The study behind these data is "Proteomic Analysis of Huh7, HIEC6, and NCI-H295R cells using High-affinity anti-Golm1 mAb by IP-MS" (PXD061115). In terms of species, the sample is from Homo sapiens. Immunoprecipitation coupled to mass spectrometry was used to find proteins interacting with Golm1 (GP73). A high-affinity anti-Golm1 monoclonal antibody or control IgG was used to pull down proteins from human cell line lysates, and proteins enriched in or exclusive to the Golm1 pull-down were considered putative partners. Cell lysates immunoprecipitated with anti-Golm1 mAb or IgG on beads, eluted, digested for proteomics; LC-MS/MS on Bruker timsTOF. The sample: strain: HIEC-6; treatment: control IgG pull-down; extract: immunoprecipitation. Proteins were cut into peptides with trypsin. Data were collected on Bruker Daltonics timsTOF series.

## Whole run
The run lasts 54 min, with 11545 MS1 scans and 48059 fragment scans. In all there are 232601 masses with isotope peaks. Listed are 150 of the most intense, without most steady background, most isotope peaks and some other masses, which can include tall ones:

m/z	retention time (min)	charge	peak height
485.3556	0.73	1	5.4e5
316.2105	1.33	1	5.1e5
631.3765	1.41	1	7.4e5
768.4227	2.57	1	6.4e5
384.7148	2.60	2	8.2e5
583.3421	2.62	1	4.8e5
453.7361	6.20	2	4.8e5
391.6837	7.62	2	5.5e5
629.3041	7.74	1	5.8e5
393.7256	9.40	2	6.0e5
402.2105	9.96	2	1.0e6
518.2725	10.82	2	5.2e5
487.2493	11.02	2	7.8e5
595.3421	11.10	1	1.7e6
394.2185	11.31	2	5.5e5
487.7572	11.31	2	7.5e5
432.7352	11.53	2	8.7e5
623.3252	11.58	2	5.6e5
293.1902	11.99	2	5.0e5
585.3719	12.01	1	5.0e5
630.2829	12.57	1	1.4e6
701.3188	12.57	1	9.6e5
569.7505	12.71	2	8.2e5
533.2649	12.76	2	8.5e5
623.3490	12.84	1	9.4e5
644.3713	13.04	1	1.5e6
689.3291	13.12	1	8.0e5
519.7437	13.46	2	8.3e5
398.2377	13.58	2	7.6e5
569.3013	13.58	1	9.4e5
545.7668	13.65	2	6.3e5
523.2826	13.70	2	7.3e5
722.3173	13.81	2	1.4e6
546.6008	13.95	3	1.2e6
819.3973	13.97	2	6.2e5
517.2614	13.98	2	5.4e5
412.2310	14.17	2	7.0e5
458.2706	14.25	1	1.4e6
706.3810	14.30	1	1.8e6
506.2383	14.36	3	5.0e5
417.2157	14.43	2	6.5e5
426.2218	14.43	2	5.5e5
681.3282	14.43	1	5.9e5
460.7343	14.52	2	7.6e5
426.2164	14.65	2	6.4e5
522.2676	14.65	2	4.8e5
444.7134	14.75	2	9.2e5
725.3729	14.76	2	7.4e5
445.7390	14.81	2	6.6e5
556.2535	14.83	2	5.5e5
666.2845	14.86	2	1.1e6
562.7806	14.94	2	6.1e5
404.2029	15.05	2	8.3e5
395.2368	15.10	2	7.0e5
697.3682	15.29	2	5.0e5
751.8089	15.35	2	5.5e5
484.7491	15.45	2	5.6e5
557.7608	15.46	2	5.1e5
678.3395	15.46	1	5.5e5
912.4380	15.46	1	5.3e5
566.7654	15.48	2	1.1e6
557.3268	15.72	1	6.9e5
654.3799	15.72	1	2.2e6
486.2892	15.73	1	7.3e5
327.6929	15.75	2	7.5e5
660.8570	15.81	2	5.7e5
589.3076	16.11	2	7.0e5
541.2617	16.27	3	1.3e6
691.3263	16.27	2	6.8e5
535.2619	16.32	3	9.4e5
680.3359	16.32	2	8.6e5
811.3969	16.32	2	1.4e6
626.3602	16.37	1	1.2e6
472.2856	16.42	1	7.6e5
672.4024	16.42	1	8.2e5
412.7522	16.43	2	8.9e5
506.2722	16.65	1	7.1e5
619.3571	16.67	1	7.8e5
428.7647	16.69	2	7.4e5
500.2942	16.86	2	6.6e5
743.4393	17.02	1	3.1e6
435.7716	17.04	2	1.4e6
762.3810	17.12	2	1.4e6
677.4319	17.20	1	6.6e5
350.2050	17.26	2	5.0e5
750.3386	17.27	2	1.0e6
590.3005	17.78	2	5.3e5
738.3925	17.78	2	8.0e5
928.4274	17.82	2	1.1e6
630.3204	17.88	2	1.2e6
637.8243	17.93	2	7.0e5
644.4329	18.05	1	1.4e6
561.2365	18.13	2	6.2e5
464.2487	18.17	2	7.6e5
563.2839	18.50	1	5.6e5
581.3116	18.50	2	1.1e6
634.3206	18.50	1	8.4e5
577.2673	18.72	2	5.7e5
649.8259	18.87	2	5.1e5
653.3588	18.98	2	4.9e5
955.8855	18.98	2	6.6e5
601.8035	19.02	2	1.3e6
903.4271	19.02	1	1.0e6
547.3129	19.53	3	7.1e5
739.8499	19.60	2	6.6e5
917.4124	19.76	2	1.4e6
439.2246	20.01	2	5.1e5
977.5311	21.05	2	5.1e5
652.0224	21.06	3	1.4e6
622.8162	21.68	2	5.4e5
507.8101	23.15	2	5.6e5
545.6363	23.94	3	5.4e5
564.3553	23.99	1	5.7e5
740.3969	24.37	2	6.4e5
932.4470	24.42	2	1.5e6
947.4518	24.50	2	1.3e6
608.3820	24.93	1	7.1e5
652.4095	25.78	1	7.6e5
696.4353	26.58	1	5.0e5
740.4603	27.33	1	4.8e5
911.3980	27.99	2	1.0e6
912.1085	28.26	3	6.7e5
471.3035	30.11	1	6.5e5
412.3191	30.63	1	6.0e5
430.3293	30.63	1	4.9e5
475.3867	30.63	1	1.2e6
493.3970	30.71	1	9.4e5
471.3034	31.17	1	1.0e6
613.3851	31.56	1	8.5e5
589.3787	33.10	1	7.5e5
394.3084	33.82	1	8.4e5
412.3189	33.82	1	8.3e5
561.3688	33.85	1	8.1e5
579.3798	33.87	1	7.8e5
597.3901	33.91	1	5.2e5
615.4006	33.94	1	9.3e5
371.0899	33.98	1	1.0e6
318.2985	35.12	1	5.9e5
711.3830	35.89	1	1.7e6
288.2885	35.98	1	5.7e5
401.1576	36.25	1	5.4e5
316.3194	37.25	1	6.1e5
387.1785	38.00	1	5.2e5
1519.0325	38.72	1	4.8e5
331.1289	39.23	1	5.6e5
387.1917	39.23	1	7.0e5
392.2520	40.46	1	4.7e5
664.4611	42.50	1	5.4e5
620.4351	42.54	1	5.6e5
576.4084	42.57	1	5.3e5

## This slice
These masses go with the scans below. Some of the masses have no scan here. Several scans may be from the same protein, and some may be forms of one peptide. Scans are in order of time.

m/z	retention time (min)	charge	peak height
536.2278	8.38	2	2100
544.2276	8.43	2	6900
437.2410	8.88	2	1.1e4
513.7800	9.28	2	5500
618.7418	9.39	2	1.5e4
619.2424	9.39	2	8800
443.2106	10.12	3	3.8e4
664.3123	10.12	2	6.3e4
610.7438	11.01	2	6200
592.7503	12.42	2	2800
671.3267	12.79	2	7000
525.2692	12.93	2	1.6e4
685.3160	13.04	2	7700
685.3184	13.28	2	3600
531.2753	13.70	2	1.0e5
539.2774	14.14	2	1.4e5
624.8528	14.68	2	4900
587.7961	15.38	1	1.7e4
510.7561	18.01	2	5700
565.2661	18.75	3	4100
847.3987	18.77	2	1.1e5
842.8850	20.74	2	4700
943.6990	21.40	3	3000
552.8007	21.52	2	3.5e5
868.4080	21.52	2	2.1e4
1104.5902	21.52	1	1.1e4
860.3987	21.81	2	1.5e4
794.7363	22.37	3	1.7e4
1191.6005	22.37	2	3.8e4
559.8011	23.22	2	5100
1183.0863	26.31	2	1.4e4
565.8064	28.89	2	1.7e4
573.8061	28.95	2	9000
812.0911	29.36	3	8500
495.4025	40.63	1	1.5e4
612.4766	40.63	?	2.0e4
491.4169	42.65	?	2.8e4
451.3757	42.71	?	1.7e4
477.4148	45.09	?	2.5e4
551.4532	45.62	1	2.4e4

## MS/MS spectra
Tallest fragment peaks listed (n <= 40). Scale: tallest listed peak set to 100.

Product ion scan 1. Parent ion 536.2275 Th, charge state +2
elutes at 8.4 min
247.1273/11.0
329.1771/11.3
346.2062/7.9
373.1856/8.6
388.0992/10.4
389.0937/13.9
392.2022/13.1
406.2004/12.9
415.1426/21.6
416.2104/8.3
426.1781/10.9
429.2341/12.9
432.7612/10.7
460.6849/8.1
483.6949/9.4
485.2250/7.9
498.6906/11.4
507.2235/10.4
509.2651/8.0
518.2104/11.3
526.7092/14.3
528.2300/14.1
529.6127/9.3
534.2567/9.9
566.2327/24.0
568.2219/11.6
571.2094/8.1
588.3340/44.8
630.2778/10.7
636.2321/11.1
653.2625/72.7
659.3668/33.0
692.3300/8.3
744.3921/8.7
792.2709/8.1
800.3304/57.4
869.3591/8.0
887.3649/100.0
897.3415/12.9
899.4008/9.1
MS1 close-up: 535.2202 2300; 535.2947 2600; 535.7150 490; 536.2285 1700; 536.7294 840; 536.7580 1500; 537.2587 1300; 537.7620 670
Call: (+26)-ASSFSC(cam)GSSR
Certainty: probable
Competing matches: n/a
Peak assignments: [(406.2004, "y4"), (566.2327, "y5"), (653.2625, "y6"), (800.3304, "y7"), (887.3649, "y8"), (897.3415, "b9"), (636.2321, "y6-NH3"), (869.3591, "y8-H2O")]

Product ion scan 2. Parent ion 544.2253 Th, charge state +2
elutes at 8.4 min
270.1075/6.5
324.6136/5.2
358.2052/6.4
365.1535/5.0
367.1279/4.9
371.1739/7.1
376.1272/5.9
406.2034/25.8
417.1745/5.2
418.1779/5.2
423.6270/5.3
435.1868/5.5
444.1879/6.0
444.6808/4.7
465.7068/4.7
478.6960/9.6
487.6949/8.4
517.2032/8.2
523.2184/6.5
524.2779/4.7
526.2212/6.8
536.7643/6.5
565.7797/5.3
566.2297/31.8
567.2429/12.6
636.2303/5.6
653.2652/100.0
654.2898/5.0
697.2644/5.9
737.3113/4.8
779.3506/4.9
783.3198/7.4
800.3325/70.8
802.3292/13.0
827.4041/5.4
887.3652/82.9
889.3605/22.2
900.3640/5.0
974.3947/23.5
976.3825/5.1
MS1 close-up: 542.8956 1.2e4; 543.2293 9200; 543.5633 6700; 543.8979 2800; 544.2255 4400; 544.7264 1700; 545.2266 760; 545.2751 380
Relative to scan 1, the neutral mass is about 16.00 Da heavier. Recurring here: scan 1's y4, y5, y6, y7 and y8.
Call: (ac)-ASSFSC(cam)GSSR
Certainty: probable
Competing matches: n/a
Peak assignments: [(406.2034, "y4"), (566.2297, "y5"), (653.2652, "y6"), (800.3325, "y7"), (887.3652, "y8"), (444.1879, "y8++"), (974.3947, "y9"), (435.1868, "b4"), (478.6960, "y9-H2O++"), (270.1075, "b3-H2O"), (417.1745, "b4-H2O")]

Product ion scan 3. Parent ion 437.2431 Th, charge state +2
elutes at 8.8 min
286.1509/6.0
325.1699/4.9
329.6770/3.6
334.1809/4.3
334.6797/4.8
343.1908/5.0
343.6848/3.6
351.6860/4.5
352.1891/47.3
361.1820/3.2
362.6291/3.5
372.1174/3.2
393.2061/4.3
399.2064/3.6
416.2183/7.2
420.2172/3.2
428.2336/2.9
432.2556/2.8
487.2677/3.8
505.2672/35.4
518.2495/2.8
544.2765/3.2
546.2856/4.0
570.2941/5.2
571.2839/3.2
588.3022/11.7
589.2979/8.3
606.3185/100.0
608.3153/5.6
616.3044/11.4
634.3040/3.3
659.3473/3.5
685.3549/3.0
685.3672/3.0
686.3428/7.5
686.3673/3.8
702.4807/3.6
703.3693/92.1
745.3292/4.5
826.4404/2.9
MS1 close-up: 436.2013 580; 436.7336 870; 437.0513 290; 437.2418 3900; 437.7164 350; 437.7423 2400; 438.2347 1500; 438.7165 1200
Call: GLPTTTQR
Certainty: favoured
Competing matches: n/a
Source protein: Isoform 2 of Polyadenylate-binding protein 4 (PABPC4, Q13310-2) (or a close relative), if the peptide is right
Peak assignments: [(505.2672, "y4"), (606.3185, "y5"), (703.3693, "y6"), (352.1891, "y6++"), (286.1509, "y2-NH3"), (487.2677, "y4-H2O"), (588.3022, "y5-H2O"), (589.2979, "y5-NH3"), (685.3672, "y6-H2O"), (686.3428, "y6-NH3"), (343.1908, "y6-H2O++"), (428.2336, "parent-H2O++")]

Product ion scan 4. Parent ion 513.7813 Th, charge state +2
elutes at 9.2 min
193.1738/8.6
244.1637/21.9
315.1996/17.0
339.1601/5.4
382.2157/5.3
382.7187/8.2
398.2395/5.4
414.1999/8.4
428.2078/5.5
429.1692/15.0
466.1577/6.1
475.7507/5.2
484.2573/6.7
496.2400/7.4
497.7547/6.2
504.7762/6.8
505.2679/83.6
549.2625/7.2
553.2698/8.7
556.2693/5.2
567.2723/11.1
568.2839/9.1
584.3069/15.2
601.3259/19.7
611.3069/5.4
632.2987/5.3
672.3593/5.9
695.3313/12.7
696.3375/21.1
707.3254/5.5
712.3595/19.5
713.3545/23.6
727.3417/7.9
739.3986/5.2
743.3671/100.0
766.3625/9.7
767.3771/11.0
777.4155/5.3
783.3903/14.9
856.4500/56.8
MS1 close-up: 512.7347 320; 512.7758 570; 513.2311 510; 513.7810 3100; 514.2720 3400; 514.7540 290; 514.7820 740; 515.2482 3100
Call: (ac)-KLNDAQAPK
Certainty: probable
Competing matches: n/a
Source protein: Immunoglobulin G-binding protein A (spa, P38507, Staphylococcus aureus), a common contaminant
Peak assignments: [(244.1637, "y2"), (315.1996, "y3"), (743.3671, "y7"), (856.4500, "y8"), (398.2395, "b3"), (584.3069, "b5"), (712.3595, "b6"), (783.3903, "b7"), (611.3069, "y6-H2O"), (496.2400, "b4-NH3"), (567.2723, "b5-NH3"), (695.3313, "b6-NH3"), (766.3625, "b7-NH3"), (504.7762, "parent-H2O++"), (505.2679, "parent-NH3++"), (414.1999, "int. LNDA"), (429.1692, "int. NDAQ")]

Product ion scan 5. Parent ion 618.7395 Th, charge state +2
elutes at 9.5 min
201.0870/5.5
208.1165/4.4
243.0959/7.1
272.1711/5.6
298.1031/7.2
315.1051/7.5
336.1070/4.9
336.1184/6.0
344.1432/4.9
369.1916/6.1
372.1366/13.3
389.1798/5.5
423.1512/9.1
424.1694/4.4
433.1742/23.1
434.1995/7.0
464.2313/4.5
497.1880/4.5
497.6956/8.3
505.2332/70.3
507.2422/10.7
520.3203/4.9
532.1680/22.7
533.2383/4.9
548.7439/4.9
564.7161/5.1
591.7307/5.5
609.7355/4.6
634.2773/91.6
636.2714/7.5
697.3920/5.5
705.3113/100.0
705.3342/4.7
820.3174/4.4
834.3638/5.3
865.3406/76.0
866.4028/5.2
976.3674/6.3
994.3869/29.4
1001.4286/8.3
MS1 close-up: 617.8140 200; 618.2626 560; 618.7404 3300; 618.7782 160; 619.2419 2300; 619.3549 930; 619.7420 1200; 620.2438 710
Call: (ac)-EAEC(cam)AEADSGR
Certainty: probable
Competing matches: n/a
Peak assignments: [(434.1995, "y4"), (505.2332, "y5"), (634.2773, "y6"), (705.3113, "y7"), (865.3406, "y8"), (433.1742, "y8++"), (994.3869, "y9"), (497.6956, "y9++"), (243.0959, "b2"), (372.1366, "b3"), (532.1680, "b4"), (424.1694, "y8-H2O++"), (976.3674, "y9-H2O"), (344.1432, "a3"), (609.7355, "parent-H2O++"), (201.0870, "int. AE")]

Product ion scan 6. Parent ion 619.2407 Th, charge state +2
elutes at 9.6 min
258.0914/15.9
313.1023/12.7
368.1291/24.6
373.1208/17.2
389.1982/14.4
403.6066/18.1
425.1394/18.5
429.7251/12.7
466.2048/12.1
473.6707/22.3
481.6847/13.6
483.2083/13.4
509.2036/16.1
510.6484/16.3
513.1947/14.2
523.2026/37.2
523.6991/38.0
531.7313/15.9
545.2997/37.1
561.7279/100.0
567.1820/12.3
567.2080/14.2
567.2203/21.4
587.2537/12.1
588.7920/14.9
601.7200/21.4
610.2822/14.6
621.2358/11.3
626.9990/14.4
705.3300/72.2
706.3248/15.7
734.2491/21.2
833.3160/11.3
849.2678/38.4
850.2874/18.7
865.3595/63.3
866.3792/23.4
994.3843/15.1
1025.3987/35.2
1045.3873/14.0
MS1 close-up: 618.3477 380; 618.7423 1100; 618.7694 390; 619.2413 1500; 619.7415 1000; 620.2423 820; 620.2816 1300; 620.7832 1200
Call: DPC(cam)C(cam)C(cam)RPVSS
Certainty: secure
Competing matches: n/a
Peak assignments: [(389.1982, "y4"), (545.2997, "y5"), (705.3300, "y6"), (865.3595, "y7"), (1025.3987, "y8"), (513.1947, "y8++"), (561.7279, "y9++"), (373.1208, "b3"), (849.2678, "b6"), (425.1394, "b6++"), (473.6707, "b7++"), (1045.3873, "b8"), (523.2026, "b8++"), (258.0914, "int. PC(cam)"), (734.2491, "int. PC(cam)C(cam)C(cam)R")]

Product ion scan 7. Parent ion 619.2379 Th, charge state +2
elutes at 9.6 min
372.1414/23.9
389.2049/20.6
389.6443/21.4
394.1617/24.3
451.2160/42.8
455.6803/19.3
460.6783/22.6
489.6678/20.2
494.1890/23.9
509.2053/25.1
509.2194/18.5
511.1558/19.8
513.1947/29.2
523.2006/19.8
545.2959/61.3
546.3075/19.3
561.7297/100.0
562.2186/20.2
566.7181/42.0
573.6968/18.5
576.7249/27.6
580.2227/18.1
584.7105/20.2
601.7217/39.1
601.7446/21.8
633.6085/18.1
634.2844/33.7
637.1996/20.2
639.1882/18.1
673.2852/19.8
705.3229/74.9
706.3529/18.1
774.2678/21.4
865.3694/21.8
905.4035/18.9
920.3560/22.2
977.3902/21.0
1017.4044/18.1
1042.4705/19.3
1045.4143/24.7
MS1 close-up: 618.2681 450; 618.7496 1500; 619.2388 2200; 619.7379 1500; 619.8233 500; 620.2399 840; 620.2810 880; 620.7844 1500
The same precursor as scan 6 and at about the same time. The peaks in common include that scan's b8++, y4, y5, y6, y7, y8++ and y9++.
Call: DPC(cam)C(cam)C(cam)RPVSS
Certainty: secure
Competing matches: n/a
Peak assignments: [(389.2049, "y4"), (545.2959, "y5"), (705.3229, "y6"), (865.3694, "y7"), (513.1947, "y8++"), (561.7297, "y9++"), (1045.4143, "b8"), (523.2006, "b8++"), (566.7181, "b9++"), (1017.4044, "a8"), (637.1996, "int. C(cam)C(cam)C(cam)R")]

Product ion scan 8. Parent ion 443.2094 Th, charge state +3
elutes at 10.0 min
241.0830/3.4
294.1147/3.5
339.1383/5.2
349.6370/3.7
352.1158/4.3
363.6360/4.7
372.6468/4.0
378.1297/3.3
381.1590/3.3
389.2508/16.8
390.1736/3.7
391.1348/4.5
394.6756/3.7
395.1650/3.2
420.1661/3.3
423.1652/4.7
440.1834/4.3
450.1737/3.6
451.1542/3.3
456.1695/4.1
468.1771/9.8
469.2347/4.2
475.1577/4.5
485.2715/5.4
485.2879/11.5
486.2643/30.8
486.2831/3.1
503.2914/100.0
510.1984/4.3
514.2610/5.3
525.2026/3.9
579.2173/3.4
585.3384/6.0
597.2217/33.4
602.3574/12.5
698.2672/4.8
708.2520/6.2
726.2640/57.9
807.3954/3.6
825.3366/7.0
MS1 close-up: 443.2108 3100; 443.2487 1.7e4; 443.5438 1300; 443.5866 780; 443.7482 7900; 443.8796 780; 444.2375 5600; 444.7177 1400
Call: SNHEEEVNTLR
Certainty: secure
Competing matches: n/a
Peak assignments: [(389.2508, "y3"), (503.2914, "y4"), (602.3574, "y5"), (339.1383, "b3"), (468.1771, "b4"), (597.2217, "b5"), (726.2640, "b6"), (363.6360, "b6++"), (825.3366, "b7"), (486.2643, "y4-NH3"), (585.3384, "y5-NH3"), (450.1737, "b4-H2O"), (451.1542, "b4-NH3"), (579.2173, "b5-H2O"), (708.2520, "b6-H2O"), (440.1834, "a4"), (698.2672, "a6")]

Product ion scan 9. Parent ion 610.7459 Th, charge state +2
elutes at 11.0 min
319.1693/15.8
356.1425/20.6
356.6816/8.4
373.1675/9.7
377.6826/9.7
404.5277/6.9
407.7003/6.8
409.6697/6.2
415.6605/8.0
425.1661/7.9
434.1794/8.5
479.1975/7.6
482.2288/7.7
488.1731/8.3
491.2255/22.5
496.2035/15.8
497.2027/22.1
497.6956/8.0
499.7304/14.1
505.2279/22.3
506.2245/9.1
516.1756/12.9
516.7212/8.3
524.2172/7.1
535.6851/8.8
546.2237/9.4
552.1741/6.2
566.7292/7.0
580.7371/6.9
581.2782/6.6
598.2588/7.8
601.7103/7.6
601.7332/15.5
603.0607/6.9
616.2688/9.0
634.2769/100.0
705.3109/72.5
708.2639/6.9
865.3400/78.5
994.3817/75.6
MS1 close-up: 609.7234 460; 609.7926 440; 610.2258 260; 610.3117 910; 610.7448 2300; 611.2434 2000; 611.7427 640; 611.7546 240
Compared with scan 5, this peptide measures about 15.99 Da lighter. The peaks in common include that scan's y5, y6, y7, y8, y9 and y9++. Shifted by that mass: scan 5's b3 to 356.1425, b4 to 516.1756.
Call: (+26)-EAEC(cam)AEADSGR
Certainty: probable
Competing matches: n/a
Peak assignments: [(319.1693, "y3"), (505.2279, "y5"), (634.2769, "y6"), (705.3109, "y7"), (865.3400, "y8"), (994.3817, "y9"), (497.6956, "y9++"), (356.1425, "b3"), (516.1756, "b4"), (616.2688, "y6-H2O"), (601.7332, "parent-H2O++")]

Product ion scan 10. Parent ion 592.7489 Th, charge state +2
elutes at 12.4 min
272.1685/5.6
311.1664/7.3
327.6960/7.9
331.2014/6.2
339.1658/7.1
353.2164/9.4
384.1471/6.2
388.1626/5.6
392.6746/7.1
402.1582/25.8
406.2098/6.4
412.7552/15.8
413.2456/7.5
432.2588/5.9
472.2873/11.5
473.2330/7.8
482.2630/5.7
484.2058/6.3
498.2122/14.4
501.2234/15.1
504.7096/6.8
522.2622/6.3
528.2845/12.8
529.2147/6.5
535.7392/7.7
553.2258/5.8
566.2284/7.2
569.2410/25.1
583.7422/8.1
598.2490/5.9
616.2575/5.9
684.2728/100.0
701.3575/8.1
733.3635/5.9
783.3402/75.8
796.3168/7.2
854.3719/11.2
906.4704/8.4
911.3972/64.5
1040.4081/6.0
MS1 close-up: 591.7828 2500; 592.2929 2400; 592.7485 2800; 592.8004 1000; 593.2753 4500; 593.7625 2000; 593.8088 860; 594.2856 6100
Call: SGEGAVDAC(cam)YR
Certainty: secure
Competing matches: n/a
Source protein: Kelch-like protein 26 (KLHL26, Q53HC5)
Peak assignments: [(498.2122, "y3"), (569.2410, "y4"), (684.2728, "y5"), (783.3402, "y6"), (854.3719, "y7"), (911.3972, "y8"), (402.1582, "b5"), (501.2234, "b6"), (616.2575, "b7"), (384.1471, "b5-H2O"), (598.2490, "b7-H2O"), (473.2330, "a6"), (583.7422, "parent-H2O++")]

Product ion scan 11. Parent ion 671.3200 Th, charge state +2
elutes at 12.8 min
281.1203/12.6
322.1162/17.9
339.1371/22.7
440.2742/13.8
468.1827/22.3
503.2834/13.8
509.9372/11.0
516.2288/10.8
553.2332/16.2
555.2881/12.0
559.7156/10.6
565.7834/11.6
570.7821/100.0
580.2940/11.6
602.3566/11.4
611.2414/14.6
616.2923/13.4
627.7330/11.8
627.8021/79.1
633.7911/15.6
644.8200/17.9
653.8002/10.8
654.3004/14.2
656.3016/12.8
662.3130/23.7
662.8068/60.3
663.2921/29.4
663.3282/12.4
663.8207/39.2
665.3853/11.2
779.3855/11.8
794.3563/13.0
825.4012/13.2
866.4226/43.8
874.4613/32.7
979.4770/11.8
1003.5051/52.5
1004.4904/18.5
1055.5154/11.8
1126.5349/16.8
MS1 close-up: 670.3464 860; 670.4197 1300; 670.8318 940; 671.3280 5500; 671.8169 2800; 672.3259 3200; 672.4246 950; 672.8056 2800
Compared with scan 8, this peptide measures about 14.02 Da heavier. Shared peaks include scan 8's b3, b4 and y5. Shifted by that mass: scan 8's b5 to 611.2414.
Call: SNHEE(me)EVNTLR
Certainty: favoured
Competing matches: SNHEEE(me)VNTLR, outside chance
Same sequence; the site is what is uncertain.
Peak assignments under the best match: [(602.3566, "y5"), (874.4613, "y7"), (1003.5051, "y8"), (570.7821, "y9++"), (627.8021, "y10++"), (339.1371, "b3"), (468.1827, "b4"), (611.2414, "b5"), (322.1162, "b3-NH3"), (662.3130, "parent-H2O++"), (662.8068, "parent-NH3++")]

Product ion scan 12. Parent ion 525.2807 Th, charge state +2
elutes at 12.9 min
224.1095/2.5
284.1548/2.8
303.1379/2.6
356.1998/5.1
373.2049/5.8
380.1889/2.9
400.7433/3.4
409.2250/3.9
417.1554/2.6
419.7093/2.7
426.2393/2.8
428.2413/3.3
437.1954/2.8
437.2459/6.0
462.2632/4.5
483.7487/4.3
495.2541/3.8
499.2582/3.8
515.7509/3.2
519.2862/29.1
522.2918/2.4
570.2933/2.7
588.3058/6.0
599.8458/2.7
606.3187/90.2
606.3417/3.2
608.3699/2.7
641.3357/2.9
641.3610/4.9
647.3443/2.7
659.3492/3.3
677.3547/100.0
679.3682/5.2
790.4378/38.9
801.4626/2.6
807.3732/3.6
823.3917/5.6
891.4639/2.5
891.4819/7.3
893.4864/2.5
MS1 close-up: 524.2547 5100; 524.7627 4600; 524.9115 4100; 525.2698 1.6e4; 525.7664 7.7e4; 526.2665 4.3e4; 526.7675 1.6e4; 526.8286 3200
Call: ASTLASGVSSR(me)
Certainty: probable
Competing matches: n/a
Peak assignments: [(462.2632, "y4"), (519.2862, "y5"), (606.3187, "y6"), (677.3547, "y7"), (790.4378, "y8"), (891.4819, "y9"), (373.2049, "b4"), (588.3058, "b7"), (659.3492, "y7-H2O"), (437.2459, "y9-H2O++"), (426.2393, "b5-H2O"), (570.2933, "b7-H2O")]

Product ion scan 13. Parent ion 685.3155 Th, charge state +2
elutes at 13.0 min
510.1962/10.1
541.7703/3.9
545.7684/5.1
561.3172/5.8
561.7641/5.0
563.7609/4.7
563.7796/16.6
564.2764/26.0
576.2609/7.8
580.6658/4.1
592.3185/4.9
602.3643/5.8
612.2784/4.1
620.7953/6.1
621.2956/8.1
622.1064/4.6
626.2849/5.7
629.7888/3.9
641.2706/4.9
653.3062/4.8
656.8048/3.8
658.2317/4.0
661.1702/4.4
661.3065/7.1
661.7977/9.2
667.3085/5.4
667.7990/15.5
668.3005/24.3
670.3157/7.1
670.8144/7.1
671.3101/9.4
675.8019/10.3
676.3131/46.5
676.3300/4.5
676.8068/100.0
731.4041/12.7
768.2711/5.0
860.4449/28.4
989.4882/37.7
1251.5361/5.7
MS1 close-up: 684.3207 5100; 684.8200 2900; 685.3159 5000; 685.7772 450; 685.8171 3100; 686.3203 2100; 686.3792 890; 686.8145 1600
Relative to scan 8, the neutral mass is about 42.01 Da heavier. Recurring here: that scan's y5. Moved by the same mass: scan 8's b4 to 510.1962, b6 to 768.2711.
Call: (ac)-SNHEEEVNTLR
Certainty: favoured
Competing matches: n/a
Peak assignments: [(602.3643, "y5"), (731.4041, "y6"), (860.4449, "y7"), (989.4882, "y8"), (563.7796, "y9++"), (620.7953, "y10++"), (510.1962, "b4"), (768.2711, "b6"), (612.2784, "y10-NH3++"), (676.3131, "parent-H2O++"), (676.8068, "parent-NH3++"), (621.2956, "y10++ iso1")]

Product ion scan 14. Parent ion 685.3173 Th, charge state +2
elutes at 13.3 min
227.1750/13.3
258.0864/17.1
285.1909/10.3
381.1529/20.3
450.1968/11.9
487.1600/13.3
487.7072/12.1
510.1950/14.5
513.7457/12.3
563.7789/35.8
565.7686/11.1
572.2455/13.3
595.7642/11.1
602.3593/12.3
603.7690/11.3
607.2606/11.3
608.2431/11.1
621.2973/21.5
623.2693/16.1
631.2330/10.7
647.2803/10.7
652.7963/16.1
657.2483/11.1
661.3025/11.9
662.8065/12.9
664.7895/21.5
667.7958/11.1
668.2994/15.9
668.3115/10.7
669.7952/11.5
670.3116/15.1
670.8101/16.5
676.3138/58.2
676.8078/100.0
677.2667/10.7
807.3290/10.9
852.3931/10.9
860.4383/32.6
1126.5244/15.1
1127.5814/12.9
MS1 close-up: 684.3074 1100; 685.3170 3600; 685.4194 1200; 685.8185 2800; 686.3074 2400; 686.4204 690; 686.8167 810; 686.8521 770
Call: (ac)-SNHEEEVNTLR
Certainty: outside chance
Competing matches: n/a
Peak assignments: [(602.3593, "y5"), (860.4383, "y7"), (563.7789, "y9++"), (381.1529, "b3"), (510.1950, "b4"), (676.3138, "parent-H2O++"), (676.8078, "parent-NH3++")]

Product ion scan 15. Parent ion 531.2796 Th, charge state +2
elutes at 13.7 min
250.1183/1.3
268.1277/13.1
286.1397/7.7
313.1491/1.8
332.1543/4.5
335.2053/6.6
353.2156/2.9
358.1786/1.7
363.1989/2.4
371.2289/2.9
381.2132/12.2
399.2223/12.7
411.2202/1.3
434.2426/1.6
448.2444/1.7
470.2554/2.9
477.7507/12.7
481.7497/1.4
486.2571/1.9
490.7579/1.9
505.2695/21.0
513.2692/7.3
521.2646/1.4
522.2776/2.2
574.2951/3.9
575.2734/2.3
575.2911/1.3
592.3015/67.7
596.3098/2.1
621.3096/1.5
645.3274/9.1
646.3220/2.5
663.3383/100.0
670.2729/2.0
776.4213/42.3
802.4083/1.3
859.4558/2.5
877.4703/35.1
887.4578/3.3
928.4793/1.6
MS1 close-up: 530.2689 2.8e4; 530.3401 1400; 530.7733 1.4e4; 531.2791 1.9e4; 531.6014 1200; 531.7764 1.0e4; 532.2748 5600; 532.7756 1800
Call: (+26)-ASTLASGVSSR
Certainty: probable
Competing matches: n/a
Peak assignments: [(448.2444, "y4"), (505.2695, "y5"), (592.3015, "y6"), (663.3383, "y7"), (776.4213, "y8"), (877.4703, "y9"), (286.1397, "b3"), (399.2223, "b4"), (470.2554, "b5"), (332.1543, "y3-NH3"), (574.2951, "y6-H2O"), (575.2734, "y6-NH3"), (645.3274, "y7-H2O"), (859.4558, "y9-H2O"), (268.1277, "b3-H2O"), (381.2132, "b4-H2O"), (371.2289, "a4"), (522.2776, "parent-H2O++")]

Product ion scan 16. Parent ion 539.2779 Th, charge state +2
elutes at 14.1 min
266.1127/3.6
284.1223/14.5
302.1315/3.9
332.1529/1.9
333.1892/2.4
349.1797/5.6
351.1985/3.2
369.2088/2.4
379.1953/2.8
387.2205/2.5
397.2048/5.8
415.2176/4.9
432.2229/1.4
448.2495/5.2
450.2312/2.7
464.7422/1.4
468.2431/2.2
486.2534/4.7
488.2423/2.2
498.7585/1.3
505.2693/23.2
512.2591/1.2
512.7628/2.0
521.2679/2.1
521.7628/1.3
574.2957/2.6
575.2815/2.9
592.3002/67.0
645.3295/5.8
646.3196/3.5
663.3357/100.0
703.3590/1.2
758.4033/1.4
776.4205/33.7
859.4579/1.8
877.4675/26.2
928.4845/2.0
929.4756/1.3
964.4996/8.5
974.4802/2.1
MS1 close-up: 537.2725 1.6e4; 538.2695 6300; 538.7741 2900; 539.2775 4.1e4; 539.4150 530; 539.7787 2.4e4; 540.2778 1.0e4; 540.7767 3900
Relative to scan 15, the neutral mass is about 16.00 Da heavier. Recurring here: scan 15's y4, y5, y6, y7, y8 and y9. Moved by the same mass: that scan's b3 to 302.1315, b4 to 415.2176, b5 to 486.2534.
Call: (ac)-ASTLASGVSSR
Certainty: probable
Competing matches: n/a
Peak assignments: [(349.1797, "y3"), (448.2495, "y4"), (505.2693, "y5"), (592.3002, "y6"), (663.3357, "y7"), (776.4205, "y8"), (877.4675, "y9"), (964.4996, "y10"), (302.1315, "b3"), (415.2176, "b4"), (486.2534, "b5"), (332.1529, "y3-NH3"), (488.2423, "y5-NH3"), (574.2957, "y6-H2O"), (575.2815, "y6-NH3"), (645.3295, "y7-H2O"), (646.3196, "y7-NH3"), (758.4033, "y8-H2O"), (859.4579, "y9-H2O"), (284.1223, "b3-H2O"), (397.2048, "b4-H2O"), (468.2431, "b5-H2O"), (387.2205, "a4")]

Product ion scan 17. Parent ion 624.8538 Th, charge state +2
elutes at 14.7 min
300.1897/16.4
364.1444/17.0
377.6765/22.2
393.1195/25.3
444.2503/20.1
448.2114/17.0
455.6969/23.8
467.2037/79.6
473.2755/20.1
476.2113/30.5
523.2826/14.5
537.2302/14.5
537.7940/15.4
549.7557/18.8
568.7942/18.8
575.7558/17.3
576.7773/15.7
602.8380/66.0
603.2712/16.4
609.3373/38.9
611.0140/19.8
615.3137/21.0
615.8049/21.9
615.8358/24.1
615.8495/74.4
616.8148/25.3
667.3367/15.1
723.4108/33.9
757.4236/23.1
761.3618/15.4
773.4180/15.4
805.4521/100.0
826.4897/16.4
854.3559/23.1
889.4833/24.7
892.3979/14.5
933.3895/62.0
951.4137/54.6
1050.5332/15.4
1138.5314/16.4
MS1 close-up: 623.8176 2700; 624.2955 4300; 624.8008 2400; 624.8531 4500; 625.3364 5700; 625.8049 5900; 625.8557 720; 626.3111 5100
Call: TVSRPVTFVSR
Certainty: uncertain
Competing matches: n/a
Peak assignments: [(609.3373, "y5"), (805.4521, "y7"), (444.2503, "b4"), (537.7940, "b10++"), (723.4108, "b7-H2O"), (615.8495, "parent-H2O++")]

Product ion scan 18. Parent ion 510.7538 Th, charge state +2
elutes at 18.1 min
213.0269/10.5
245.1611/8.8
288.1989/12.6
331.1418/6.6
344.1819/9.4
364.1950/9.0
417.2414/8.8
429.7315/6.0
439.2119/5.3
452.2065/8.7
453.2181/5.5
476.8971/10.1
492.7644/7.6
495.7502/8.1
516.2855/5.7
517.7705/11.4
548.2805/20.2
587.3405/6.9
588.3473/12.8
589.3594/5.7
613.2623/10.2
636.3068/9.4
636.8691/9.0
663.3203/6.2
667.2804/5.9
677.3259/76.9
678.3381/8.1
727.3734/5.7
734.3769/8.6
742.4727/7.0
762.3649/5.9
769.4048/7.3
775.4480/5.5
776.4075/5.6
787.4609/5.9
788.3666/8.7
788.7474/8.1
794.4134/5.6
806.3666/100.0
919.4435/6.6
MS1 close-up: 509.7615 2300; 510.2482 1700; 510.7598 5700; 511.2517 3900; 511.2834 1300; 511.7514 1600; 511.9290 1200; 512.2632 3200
Call: TLEEMELR
Certainty: secure
Competing matches: n/a
Source protein: ELKS/Rab6-interacting/CAST family member 1 (ERC1, Q8IUD2) (or a close relative)
Peak assignments: [(288.1989, "y2"), (417.2414, "y3"), (548.2805, "y4"), (677.3259, "y5"), (806.3666, "y6"), (919.4435, "y7"), (344.1819, "b3"), (788.3666, "y6-H2O")]

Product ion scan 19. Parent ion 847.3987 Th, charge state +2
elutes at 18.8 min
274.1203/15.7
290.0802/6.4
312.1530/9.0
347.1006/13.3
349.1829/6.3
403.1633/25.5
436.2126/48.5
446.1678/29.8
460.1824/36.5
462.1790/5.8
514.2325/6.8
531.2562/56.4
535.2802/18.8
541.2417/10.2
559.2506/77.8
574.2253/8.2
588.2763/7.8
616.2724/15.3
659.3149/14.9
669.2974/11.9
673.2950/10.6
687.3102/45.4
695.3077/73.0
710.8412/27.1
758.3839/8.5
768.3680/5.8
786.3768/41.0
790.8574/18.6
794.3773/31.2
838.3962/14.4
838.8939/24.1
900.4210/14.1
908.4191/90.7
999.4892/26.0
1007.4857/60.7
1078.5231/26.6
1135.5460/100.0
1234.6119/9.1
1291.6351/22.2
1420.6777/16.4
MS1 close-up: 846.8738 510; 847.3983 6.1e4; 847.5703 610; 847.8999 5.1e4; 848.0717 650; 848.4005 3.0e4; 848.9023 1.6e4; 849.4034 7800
Call: LC(cam)EGVGAVNVC(cam)VSSSR
Certainty: secure
Competing matches: n/a
Peak assignments: [(349.1829, "y3"), (436.2126, "y4"), (535.2802, "y5"), (695.3077, "y6"), (794.3773, "y7"), (908.4191, "y8"), (1007.4857, "y9"), (1078.5231, "y10"), (1135.5460, "y11"), (1234.6119, "y12"), (1291.6351, "y13"), (1420.6777, "y14"), (710.8412, "y14++"), (790.8574, "y15++"), (274.1203, "b2"), (403.1633, "b3"), (460.1824, "b4"), (559.2506, "b5"), (616.2724, "b6"), (687.3102, "b7"), (786.3768, "b8"), (900.4210, "b9"), (999.4892, "b10"), (531.2562, "y10-NH3++"), (541.2417, "b5-H2O"), (669.2974, "b7-H2O"), (768.3680, "b8-H2O"), (588.2763, "a6"), (659.3149, "a7"), (758.3839, "a8"), (838.3962, "parent-H2O++"), (290.0802, "int. C(cam)E"), (347.1006, "int. C(cam)EG"), (446.1678, "int. C(cam)EGV"), (838.8939, "parent-H2O++ iso1")]

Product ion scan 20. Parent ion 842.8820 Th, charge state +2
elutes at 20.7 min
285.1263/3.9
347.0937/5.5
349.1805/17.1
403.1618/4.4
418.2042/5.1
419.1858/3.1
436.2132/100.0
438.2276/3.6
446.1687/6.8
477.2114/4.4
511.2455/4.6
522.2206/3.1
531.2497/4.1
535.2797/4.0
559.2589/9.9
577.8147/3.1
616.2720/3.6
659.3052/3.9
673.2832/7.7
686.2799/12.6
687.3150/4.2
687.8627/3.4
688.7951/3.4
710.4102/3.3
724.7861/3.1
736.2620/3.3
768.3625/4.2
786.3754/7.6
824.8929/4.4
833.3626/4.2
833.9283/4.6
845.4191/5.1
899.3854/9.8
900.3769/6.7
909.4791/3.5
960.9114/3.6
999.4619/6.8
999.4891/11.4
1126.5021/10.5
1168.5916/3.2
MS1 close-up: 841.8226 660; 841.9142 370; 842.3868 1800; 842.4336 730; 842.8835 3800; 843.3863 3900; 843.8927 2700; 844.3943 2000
Relative to scan 19, this peptide measures about 9.03 Da lighter. The peaks in common include scan 19's b5, b6, b7, b8, b10, y3, y4 and y5. Shifted by that mass: scan 19's y6 to 686.2799, y8 to 899.3854, y11 to 1126.5021.
Call: LC(cam)EGVGAVNVC(triox)VSSSR
Certainty: probable
Competing matches: n/a
Peak assignments: [(349.1805, "y3"), (436.2132, "y4"), (535.2797, "y5"), (686.2799, "y6"), (899.3854, "y8"), (1126.5021, "y11"), (403.1618, "b3"), (559.2589, "b5"), (616.2720, "b6"), (687.3150, "b7"), (786.3754, "b8"), (999.4891, "b10"), (418.2042, "y4-H2O"), (419.1858, "y4-NH3"), (768.3625, "b8-H2O"), (446.1687, "int. C(cam)EGV")]

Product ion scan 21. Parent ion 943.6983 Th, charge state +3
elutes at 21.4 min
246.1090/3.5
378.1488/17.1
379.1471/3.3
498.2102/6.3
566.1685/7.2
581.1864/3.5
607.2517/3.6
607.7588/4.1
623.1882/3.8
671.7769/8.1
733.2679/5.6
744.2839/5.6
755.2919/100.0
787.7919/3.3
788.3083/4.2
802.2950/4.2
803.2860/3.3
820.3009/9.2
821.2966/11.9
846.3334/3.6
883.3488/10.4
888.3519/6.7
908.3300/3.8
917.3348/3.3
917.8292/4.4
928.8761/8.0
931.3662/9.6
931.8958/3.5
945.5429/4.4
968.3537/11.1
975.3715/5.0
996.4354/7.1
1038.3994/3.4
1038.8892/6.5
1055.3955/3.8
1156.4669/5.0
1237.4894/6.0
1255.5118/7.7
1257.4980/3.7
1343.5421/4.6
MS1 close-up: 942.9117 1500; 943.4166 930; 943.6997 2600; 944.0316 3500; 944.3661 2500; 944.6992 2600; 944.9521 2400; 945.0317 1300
Call: TGSC(cam)C(cam)GPTFSSLSC(cam)GGGC(cam)LQPC(cam)C(cam)YR
Certainty: secure
Competing matches: n/a
Peak assignments: [(498.2102, "y3"), (755.2919, "y5"), (378.1488, "y5++"), (883.3488, "y6"), (996.4354, "y7"), (1156.4669, "y8"), (607.2517, "y9++"), (744.2839, "y12++"), (787.7919, "y13++"), (931.3662, "y16++"), (246.1090, "b3"), (566.1685, "b5"), (623.1882, "b6"), (821.2966, "b8"), (968.3537, "b9"), (1055.3955, "b10"), (1255.5118, "b12"), (803.2860, "b8-H2O"), (1237.4894, "b12-H2O"), (581.1864, "int. PC(cam)C(cam)Y"), (607.7588, "y9++ iso1")]

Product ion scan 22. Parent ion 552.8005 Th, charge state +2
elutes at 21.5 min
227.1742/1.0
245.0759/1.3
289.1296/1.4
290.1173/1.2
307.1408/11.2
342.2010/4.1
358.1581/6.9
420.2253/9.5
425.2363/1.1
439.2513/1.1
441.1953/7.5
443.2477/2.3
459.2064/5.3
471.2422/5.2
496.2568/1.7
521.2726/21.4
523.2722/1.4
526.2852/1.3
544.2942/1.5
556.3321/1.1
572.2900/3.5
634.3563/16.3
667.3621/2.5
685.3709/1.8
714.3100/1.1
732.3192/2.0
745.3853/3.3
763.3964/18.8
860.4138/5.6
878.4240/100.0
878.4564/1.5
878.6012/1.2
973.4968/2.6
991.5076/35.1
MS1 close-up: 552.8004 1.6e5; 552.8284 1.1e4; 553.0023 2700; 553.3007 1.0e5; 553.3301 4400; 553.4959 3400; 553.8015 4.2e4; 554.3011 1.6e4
Call: ILDELTLC(cam)K
Certainty: secure
Competing matches: n/a
Peak assignments: [(307.1408, "y2"), (420.2253, "y3"), (521.2726, "y4"), (634.3563, "y5"), (763.3964, "y6"), (878.4240, "y7"), (991.5076, "y8"), (496.2568, "y8++"), (227.1742, "b2"), (342.2010, "b3"), (471.2422, "b4"), (685.3709, "b6"), (289.1296, "y2-H2O"), (290.1173, "y2-NH3"), (745.3853, "y6-H2O"), (860.4138, "y7-H2O"), (973.4968, "y8-H2O"), (667.3621, "b6-H2O"), (443.2477, "a4"), (245.0759, "int. DE"), (358.1581, "int. LDE"), (459.2064, "int. DELT")]

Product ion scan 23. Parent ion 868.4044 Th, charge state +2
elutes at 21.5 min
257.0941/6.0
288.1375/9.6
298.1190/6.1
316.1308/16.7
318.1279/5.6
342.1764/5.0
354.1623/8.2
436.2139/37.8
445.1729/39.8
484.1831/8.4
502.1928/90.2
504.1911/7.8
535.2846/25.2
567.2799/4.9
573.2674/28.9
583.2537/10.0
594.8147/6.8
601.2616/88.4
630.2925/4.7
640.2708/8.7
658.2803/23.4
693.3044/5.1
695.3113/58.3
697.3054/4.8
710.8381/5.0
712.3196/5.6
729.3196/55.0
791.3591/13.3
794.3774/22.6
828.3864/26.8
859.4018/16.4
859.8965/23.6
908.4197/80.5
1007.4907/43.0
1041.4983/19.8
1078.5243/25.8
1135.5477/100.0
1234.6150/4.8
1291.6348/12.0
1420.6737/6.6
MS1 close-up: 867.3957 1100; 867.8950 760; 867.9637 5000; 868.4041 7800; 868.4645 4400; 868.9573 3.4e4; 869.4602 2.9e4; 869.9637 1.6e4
Against scan 19, this peptide measures about 42.01 Da heavier. Recurring here: scan 19's y8, y9, y10, y11, y12, y13, y14 and y14++. Moved by the same mass: scan 19's b2 to 316.1308, b3 to 445.1729, b4 to 502.1928, b5 to 601.2616, b6 to 658.2803.
Call: (ac)-LC(cam)EGVGAVNVC(cam)VSSSR
Certainty: probable
Competing matches: n/a
Peak assignments: [(436.2139, "y4"), (535.2846, "y5"), (695.3113, "y6"), (794.3774, "y7"), (908.4197, "y8"), (1007.4907, "y9"), (1078.5243, "y10"), (1135.5477, "y11"), (1234.6150, "y12"), (1291.6348, "y13"), (1420.6737, "y14"), (710.8381, "y14++"), (316.1308, "b2"), (445.1729, "b3"), (502.1928, "b4"), (601.2616, "b5"), (658.2803, "b6"), (729.3196, "b7"), (828.3864, "b8"), (1041.4983, "b10"), (298.1190, "b2-H2O"), (484.1831, "b4-H2O"), (583.2537, "b5-H2O"), (640.2708, "b6-H2O"), (288.1375, "a2"), (573.2674, "a5"), (630.2925, "a6"), (859.4018, "parent-H2O++"), (859.8965, "parent-NH3++"), (342.1764, "int. GAVN")]

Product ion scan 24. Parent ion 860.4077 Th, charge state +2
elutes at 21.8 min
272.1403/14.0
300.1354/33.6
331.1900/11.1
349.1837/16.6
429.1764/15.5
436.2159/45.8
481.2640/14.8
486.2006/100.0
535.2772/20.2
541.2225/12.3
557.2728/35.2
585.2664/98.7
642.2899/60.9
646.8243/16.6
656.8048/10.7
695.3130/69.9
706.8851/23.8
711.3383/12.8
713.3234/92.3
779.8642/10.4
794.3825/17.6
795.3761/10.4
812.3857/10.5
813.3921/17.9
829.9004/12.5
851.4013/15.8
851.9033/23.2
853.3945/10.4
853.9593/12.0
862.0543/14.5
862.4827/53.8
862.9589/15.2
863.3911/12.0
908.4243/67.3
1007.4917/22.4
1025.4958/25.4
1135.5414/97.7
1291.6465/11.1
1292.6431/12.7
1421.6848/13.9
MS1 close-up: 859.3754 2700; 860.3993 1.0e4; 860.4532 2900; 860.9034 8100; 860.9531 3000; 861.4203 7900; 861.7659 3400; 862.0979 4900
Relative to scan 19, this peptide measures about 26.02 Da heavier. Shared peaks include that scan's y4, y5, y6, y7, y8, y9, y11 and y13. Shifted by that mass: scan 19's b2 to 300.1354, b3 to 429.1764, b4 to 486.2006, b5 to 585.2664, b6 to 642.2899.
Call: (+26)-LC(cam)EGVGAVNVC(cam)VSSSR
Certainty: probable
Competing matches: n/a
Peak assignments: [(349.1837, "y3"), (436.2159, "y4"), (535.2772, "y5"), (695.3130, "y6"), (794.3825, "y7"), (908.4243, "y8"), (1007.4917, "y9"), (1135.5414, "y11"), (1291.6465, "y13"), (300.1354, "b2"), (429.1764, "b3"), (486.2006, "b4"), (585.2664, "b5"), (642.2899, "b6"), (713.3234, "b7"), (812.3857, "b8"), (1025.4958, "b10"), (272.1403, "a2"), (557.2728, "a5"), (851.4013, "parent-H2O++"), (851.9033, "parent-NH3++"), (1292.6431, "y13 iso1")]

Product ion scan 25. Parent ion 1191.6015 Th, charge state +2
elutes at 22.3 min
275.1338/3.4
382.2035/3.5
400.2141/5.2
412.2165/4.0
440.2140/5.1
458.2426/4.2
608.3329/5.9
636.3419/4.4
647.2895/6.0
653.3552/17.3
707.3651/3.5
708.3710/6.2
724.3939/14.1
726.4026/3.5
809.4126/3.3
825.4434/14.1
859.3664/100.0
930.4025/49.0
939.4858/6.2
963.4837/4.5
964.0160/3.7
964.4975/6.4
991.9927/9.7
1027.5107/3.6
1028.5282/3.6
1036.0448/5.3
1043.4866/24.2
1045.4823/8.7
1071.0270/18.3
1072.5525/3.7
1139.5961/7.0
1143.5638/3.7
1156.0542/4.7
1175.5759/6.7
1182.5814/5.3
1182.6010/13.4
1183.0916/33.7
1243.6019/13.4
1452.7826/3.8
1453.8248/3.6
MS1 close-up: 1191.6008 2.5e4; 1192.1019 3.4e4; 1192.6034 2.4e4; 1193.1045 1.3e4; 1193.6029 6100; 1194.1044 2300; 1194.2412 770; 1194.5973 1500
Call: QIASGPVATGGSITVLAPDSC(cam)QPR
Certainty: secure
Competing matches: n/a
Peak assignments: [(647.2895, "y5"), (859.3664, "y7"), (930.4025, "y8"), (1043.4866, "y9"), (1243.6019, "y11"), (963.4837, "y19++"), (991.9927, "y20++"), (1071.0270, "y22++"), (400.2141, "b4"), (653.3552, "b7"), (724.3939, "b8"), (825.4434, "b9"), (939.4858, "b11"), (1139.5961, "b13"), (1452.7826, "b16"), (382.2035, "b4-H2O"), (440.2140, "b5-NH3"), (707.3651, "b8-NH3"), (1182.6010, "parent-H2O++"), (1183.0916, "parent-NH3++")]

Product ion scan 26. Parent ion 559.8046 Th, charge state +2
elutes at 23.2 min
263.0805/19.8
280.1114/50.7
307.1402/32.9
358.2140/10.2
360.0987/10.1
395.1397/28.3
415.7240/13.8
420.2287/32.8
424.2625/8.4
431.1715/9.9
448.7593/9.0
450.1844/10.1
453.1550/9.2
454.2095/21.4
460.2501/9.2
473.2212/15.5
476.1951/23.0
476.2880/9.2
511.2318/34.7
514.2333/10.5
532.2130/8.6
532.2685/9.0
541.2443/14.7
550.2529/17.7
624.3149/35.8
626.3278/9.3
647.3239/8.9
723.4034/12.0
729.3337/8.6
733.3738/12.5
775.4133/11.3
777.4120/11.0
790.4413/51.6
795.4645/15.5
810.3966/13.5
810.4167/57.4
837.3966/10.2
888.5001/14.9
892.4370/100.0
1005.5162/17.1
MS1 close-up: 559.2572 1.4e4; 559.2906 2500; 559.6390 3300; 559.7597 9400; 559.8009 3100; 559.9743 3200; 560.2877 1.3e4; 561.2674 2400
Relative to scan 22, the neutral mass is about 14.01 Da heavier. Recurring here: that scan's y2 and y3. Shifted by that mass: that scan's y6 to 777.4120, y7 to 892.4370, y8 to 1005.5162.
Call: ILDE(me)LTLC(cam)K
Certainty: probable
Competing matches: n/a
Peak assignments: [(307.1402, "y2"), (420.2287, "y3"), (777.4120, "y6"), (892.4370, "y7"), (1005.5162, "y8"), (473.2212, "int. DE(me)LT")]

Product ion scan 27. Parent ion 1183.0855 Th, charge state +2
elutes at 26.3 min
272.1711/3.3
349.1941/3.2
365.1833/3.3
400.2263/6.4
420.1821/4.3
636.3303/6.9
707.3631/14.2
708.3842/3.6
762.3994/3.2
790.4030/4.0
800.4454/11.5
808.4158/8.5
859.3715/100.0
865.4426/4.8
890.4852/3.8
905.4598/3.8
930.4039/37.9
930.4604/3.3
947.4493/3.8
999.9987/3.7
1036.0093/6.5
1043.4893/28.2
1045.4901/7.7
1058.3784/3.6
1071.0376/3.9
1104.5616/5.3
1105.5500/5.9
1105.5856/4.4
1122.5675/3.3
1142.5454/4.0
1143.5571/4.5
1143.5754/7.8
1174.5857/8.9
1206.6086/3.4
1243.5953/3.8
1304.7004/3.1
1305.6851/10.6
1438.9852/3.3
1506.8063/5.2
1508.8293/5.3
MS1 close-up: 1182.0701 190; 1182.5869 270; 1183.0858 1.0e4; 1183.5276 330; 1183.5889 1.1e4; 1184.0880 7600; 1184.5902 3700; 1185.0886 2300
Relative to scan 25, the neutral mass is about 17.03 Da lighter. Recurring here: scan 25's y7, y8, y9, y11 and y22++. Moved by the same mass: scan 25's b7 to 636.3303, b8 to 707.3631, b9 to 808.4158, b13 to 1122.5675.
Call: (pyro)-QIASGPVATGGSITVLAPDSC(cam)QPR
Certainty: secure
Competing matches: n/a
Peak assignments: [(272.1711, "y2"), (400.2263, "y3"), (859.3715, "y7"), (930.4039, "y8"), (1043.4893, "y9"), (1142.5454, "y10"), (1243.5953, "y11"), (1071.0376, "y22++"), (636.3303, "b7"), (707.3631, "b8"), (808.4158, "b9"), (865.4426, "b10"), (1122.5675, "b13"), (1506.8063, "b17"), (365.1833, "b4-H2O"), (790.4030, "b9-H2O"), (1104.5616, "b13-H2O"), (1105.5500, "b13-NH3"), (1206.6086, "b14-NH3"), (1304.7004, "b15-H2O"), (1305.6851, "b15-NH3"), (1174.5857, "parent-NH3++"), (1143.5571, "y10 iso1")]

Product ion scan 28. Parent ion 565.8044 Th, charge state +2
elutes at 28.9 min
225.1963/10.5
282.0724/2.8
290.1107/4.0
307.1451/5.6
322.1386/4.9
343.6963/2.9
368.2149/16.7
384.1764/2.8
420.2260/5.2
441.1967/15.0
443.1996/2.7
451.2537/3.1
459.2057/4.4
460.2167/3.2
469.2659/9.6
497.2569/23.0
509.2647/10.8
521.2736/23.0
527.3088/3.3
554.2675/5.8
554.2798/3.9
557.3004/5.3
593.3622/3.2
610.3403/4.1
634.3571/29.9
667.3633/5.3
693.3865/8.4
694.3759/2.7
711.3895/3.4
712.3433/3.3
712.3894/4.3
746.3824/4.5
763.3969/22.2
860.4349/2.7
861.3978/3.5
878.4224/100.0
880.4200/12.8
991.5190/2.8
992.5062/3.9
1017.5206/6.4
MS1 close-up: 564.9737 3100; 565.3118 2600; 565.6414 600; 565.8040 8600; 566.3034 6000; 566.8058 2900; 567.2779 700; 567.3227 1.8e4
Against scan 22, the neutral mass is about 26.01 Da heavier. Shared peaks include that scan's y2, y3, y4, y5, y6, y7 and y8. Moved by the same mass: scan 22's b3 to 368.2149, b4 to 497.2569, b6 to 711.3895.
Call: (+26)-ILDELTLC(cam)K
Certainty: favoured
Competing matches: n/a
Peak assignments: [(307.1451, "y2"), (420.2260, "y3"), (521.2736, "y4"), (634.3571, "y5"), (763.3969, "y6"), (878.4224, "y7"), (991.5190, "y8"), (368.2149, "b3"), (497.2569, "b4"), (610.3403, "b5"), (711.3895, "b6"), (746.3824, "y6-NH3"), (861.3978, "y7-NH3"), (693.3865, "b6-H2O"), (225.1963, "a2"), (469.2659, "a4"), (557.3004, "parent-NH3++"), (459.2057, "int. DELT")]

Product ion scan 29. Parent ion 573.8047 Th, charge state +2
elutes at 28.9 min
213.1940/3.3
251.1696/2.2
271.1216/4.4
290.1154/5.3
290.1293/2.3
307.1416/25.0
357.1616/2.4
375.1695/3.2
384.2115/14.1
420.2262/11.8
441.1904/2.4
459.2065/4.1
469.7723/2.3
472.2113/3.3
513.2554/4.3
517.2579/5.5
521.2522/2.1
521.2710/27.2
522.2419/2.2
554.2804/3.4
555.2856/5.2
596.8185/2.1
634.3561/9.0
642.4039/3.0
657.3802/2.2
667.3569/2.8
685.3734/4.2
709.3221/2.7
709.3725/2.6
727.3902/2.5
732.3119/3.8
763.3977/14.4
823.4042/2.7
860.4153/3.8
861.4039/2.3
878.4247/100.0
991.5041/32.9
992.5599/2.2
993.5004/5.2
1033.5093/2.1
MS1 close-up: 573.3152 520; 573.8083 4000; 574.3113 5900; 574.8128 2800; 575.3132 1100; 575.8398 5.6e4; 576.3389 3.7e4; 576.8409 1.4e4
Compared with scan 22, this peptide measures about 42.01 Da heavier. Shared peaks include scan 22's y2, y3, y4, y5, y6, y7 and y8. Moved by the same mass: scan 22's b3 to 384.2115, b4 to 513.2554, b6 to 727.3902.
Call: (ac)-ILDELTLC(cam)K
Certainty: probable
Competing matches: n/a
Peak assignments: [(307.1416, "y2"), (420.2262, "y3"), (521.2710, "y4"), (634.3561, "y5"), (763.3977, "y6"), (878.4247, "y7"), (991.5041, "y8"), (384.2115, "b3"), (513.2554, "b4"), (727.3902, "b6"), (290.1154, "y2-NH3"), (860.4153, "y7-H2O"), (861.4039, "y7-NH3"), (709.3725, "b6-H2O"), (375.1695, "int. TLC(cam)"), (459.2065, "int. DELT")]

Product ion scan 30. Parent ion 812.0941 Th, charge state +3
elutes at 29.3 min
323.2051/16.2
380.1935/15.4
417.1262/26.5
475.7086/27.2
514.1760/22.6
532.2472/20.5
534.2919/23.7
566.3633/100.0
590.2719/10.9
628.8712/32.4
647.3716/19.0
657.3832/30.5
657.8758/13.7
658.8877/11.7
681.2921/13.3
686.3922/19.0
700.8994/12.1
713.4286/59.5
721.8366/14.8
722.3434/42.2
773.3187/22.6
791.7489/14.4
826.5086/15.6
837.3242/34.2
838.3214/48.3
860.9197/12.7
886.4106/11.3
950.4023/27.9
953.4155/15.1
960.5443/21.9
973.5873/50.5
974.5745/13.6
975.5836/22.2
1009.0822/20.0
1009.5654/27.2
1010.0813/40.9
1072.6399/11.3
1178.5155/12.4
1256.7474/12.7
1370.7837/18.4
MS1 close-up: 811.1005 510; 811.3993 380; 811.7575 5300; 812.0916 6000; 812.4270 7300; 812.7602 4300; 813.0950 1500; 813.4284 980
Call: DSKC(cam)IIQMSGSTTTIVNPKQPK picked at isotope +1
Certainty: outside chance
Competing matches: n/a
Source protein: Kinesin-like protein KIF1A (KIF1A, Q12756), if the peptide is right
Peak assignments: [(657.3832, "y12++"), (1370.7837, "y13"), (532.2472, "b9++")]

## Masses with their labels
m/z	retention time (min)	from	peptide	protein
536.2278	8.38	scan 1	(+26)-ASSFSC(cam)GSSR	-
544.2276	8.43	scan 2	(ac)-ASSFSC(cam)GSSR	-
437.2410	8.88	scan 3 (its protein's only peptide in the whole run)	GLPTTTQR (uncertain)	PABPC4 (or a close relative), if the peptide is right (rests on one peptide)
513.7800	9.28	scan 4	(ac)-KLNDAQAPK	spa of Staphylococcus aureus, a contaminant
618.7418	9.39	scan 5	(ac)-EAEC(cam)AEADSGR	-
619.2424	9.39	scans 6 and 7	DPC(cam)C(cam)C(cam)RPVSS	-
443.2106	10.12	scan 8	SNHEEEVNTLR	-
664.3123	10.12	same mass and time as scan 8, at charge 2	SNHEEEVNTLR	-
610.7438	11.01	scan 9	(+26)-EAEC(cam)AEADSGR	-
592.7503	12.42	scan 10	SGEGAVDAC(cam)YR	KLHL26
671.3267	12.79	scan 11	SNHEE(me)EVNTLR (site uncertain)	-
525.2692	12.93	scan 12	ASTLASGVSSR(me)	-
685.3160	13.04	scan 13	(ac)-SNHEEEVNTLR (uncertain)	-
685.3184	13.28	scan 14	(ac)-SNHEEEVNTLR (only a guess)	-
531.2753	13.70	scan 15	(+26)-ASTLASGVSSR	-
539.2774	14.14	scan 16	(ac)-ASTLASGVSSR	-
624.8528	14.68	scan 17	TVSRPVTFVSR (only a guess)	-
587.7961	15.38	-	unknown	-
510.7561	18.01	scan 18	TLEEMELR	ERC1 (or a close relative)
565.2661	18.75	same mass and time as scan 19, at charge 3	LC(cam)EGVGAVNVC(cam)VSSSR	-
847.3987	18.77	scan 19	LC(cam)EGVGAVNVC(cam)VSSSR	-
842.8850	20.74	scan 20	LC(cam)EGVGAVNVC(triox)VSSSR	-
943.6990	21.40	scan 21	TGSC(cam)C(cam)GPTFSSLSC(cam)GGGC(cam)LQPC(cam)C(cam)YR	-
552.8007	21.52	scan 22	ILDELTLC(cam)K	-
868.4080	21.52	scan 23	(ac)-LC(cam)EGVGAVNVC(cam)VSSSR	-
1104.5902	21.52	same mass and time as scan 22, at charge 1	ILDELTLC(cam)K	-
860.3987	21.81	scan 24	(+26)-LC(cam)EGVGAVNVC(cam)VSSSR	-
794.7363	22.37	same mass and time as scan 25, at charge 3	QIASGPVATGGSITVLAPDSC(cam)QPR	-
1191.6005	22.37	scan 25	QIASGPVATGGSITVLAPDSC(cam)QPR	-
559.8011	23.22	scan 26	ILDE(me)LTLC(cam)K	-
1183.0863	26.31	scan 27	(pyro)-QIASGPVATGGSITVLAPDSC(cam)QPR	-
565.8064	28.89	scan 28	(+26)-ILDELTLC(cam)K (uncertain)	-
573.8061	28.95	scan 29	(ac)-ILDELTLC(cam)K	-
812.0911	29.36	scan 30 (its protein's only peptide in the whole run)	DSKC(cam)IIQMSGSTTTIVNPKQPK picked at isotope +1 (only a guess)	KIF1A, if the peptide is right (rests on one peptide)
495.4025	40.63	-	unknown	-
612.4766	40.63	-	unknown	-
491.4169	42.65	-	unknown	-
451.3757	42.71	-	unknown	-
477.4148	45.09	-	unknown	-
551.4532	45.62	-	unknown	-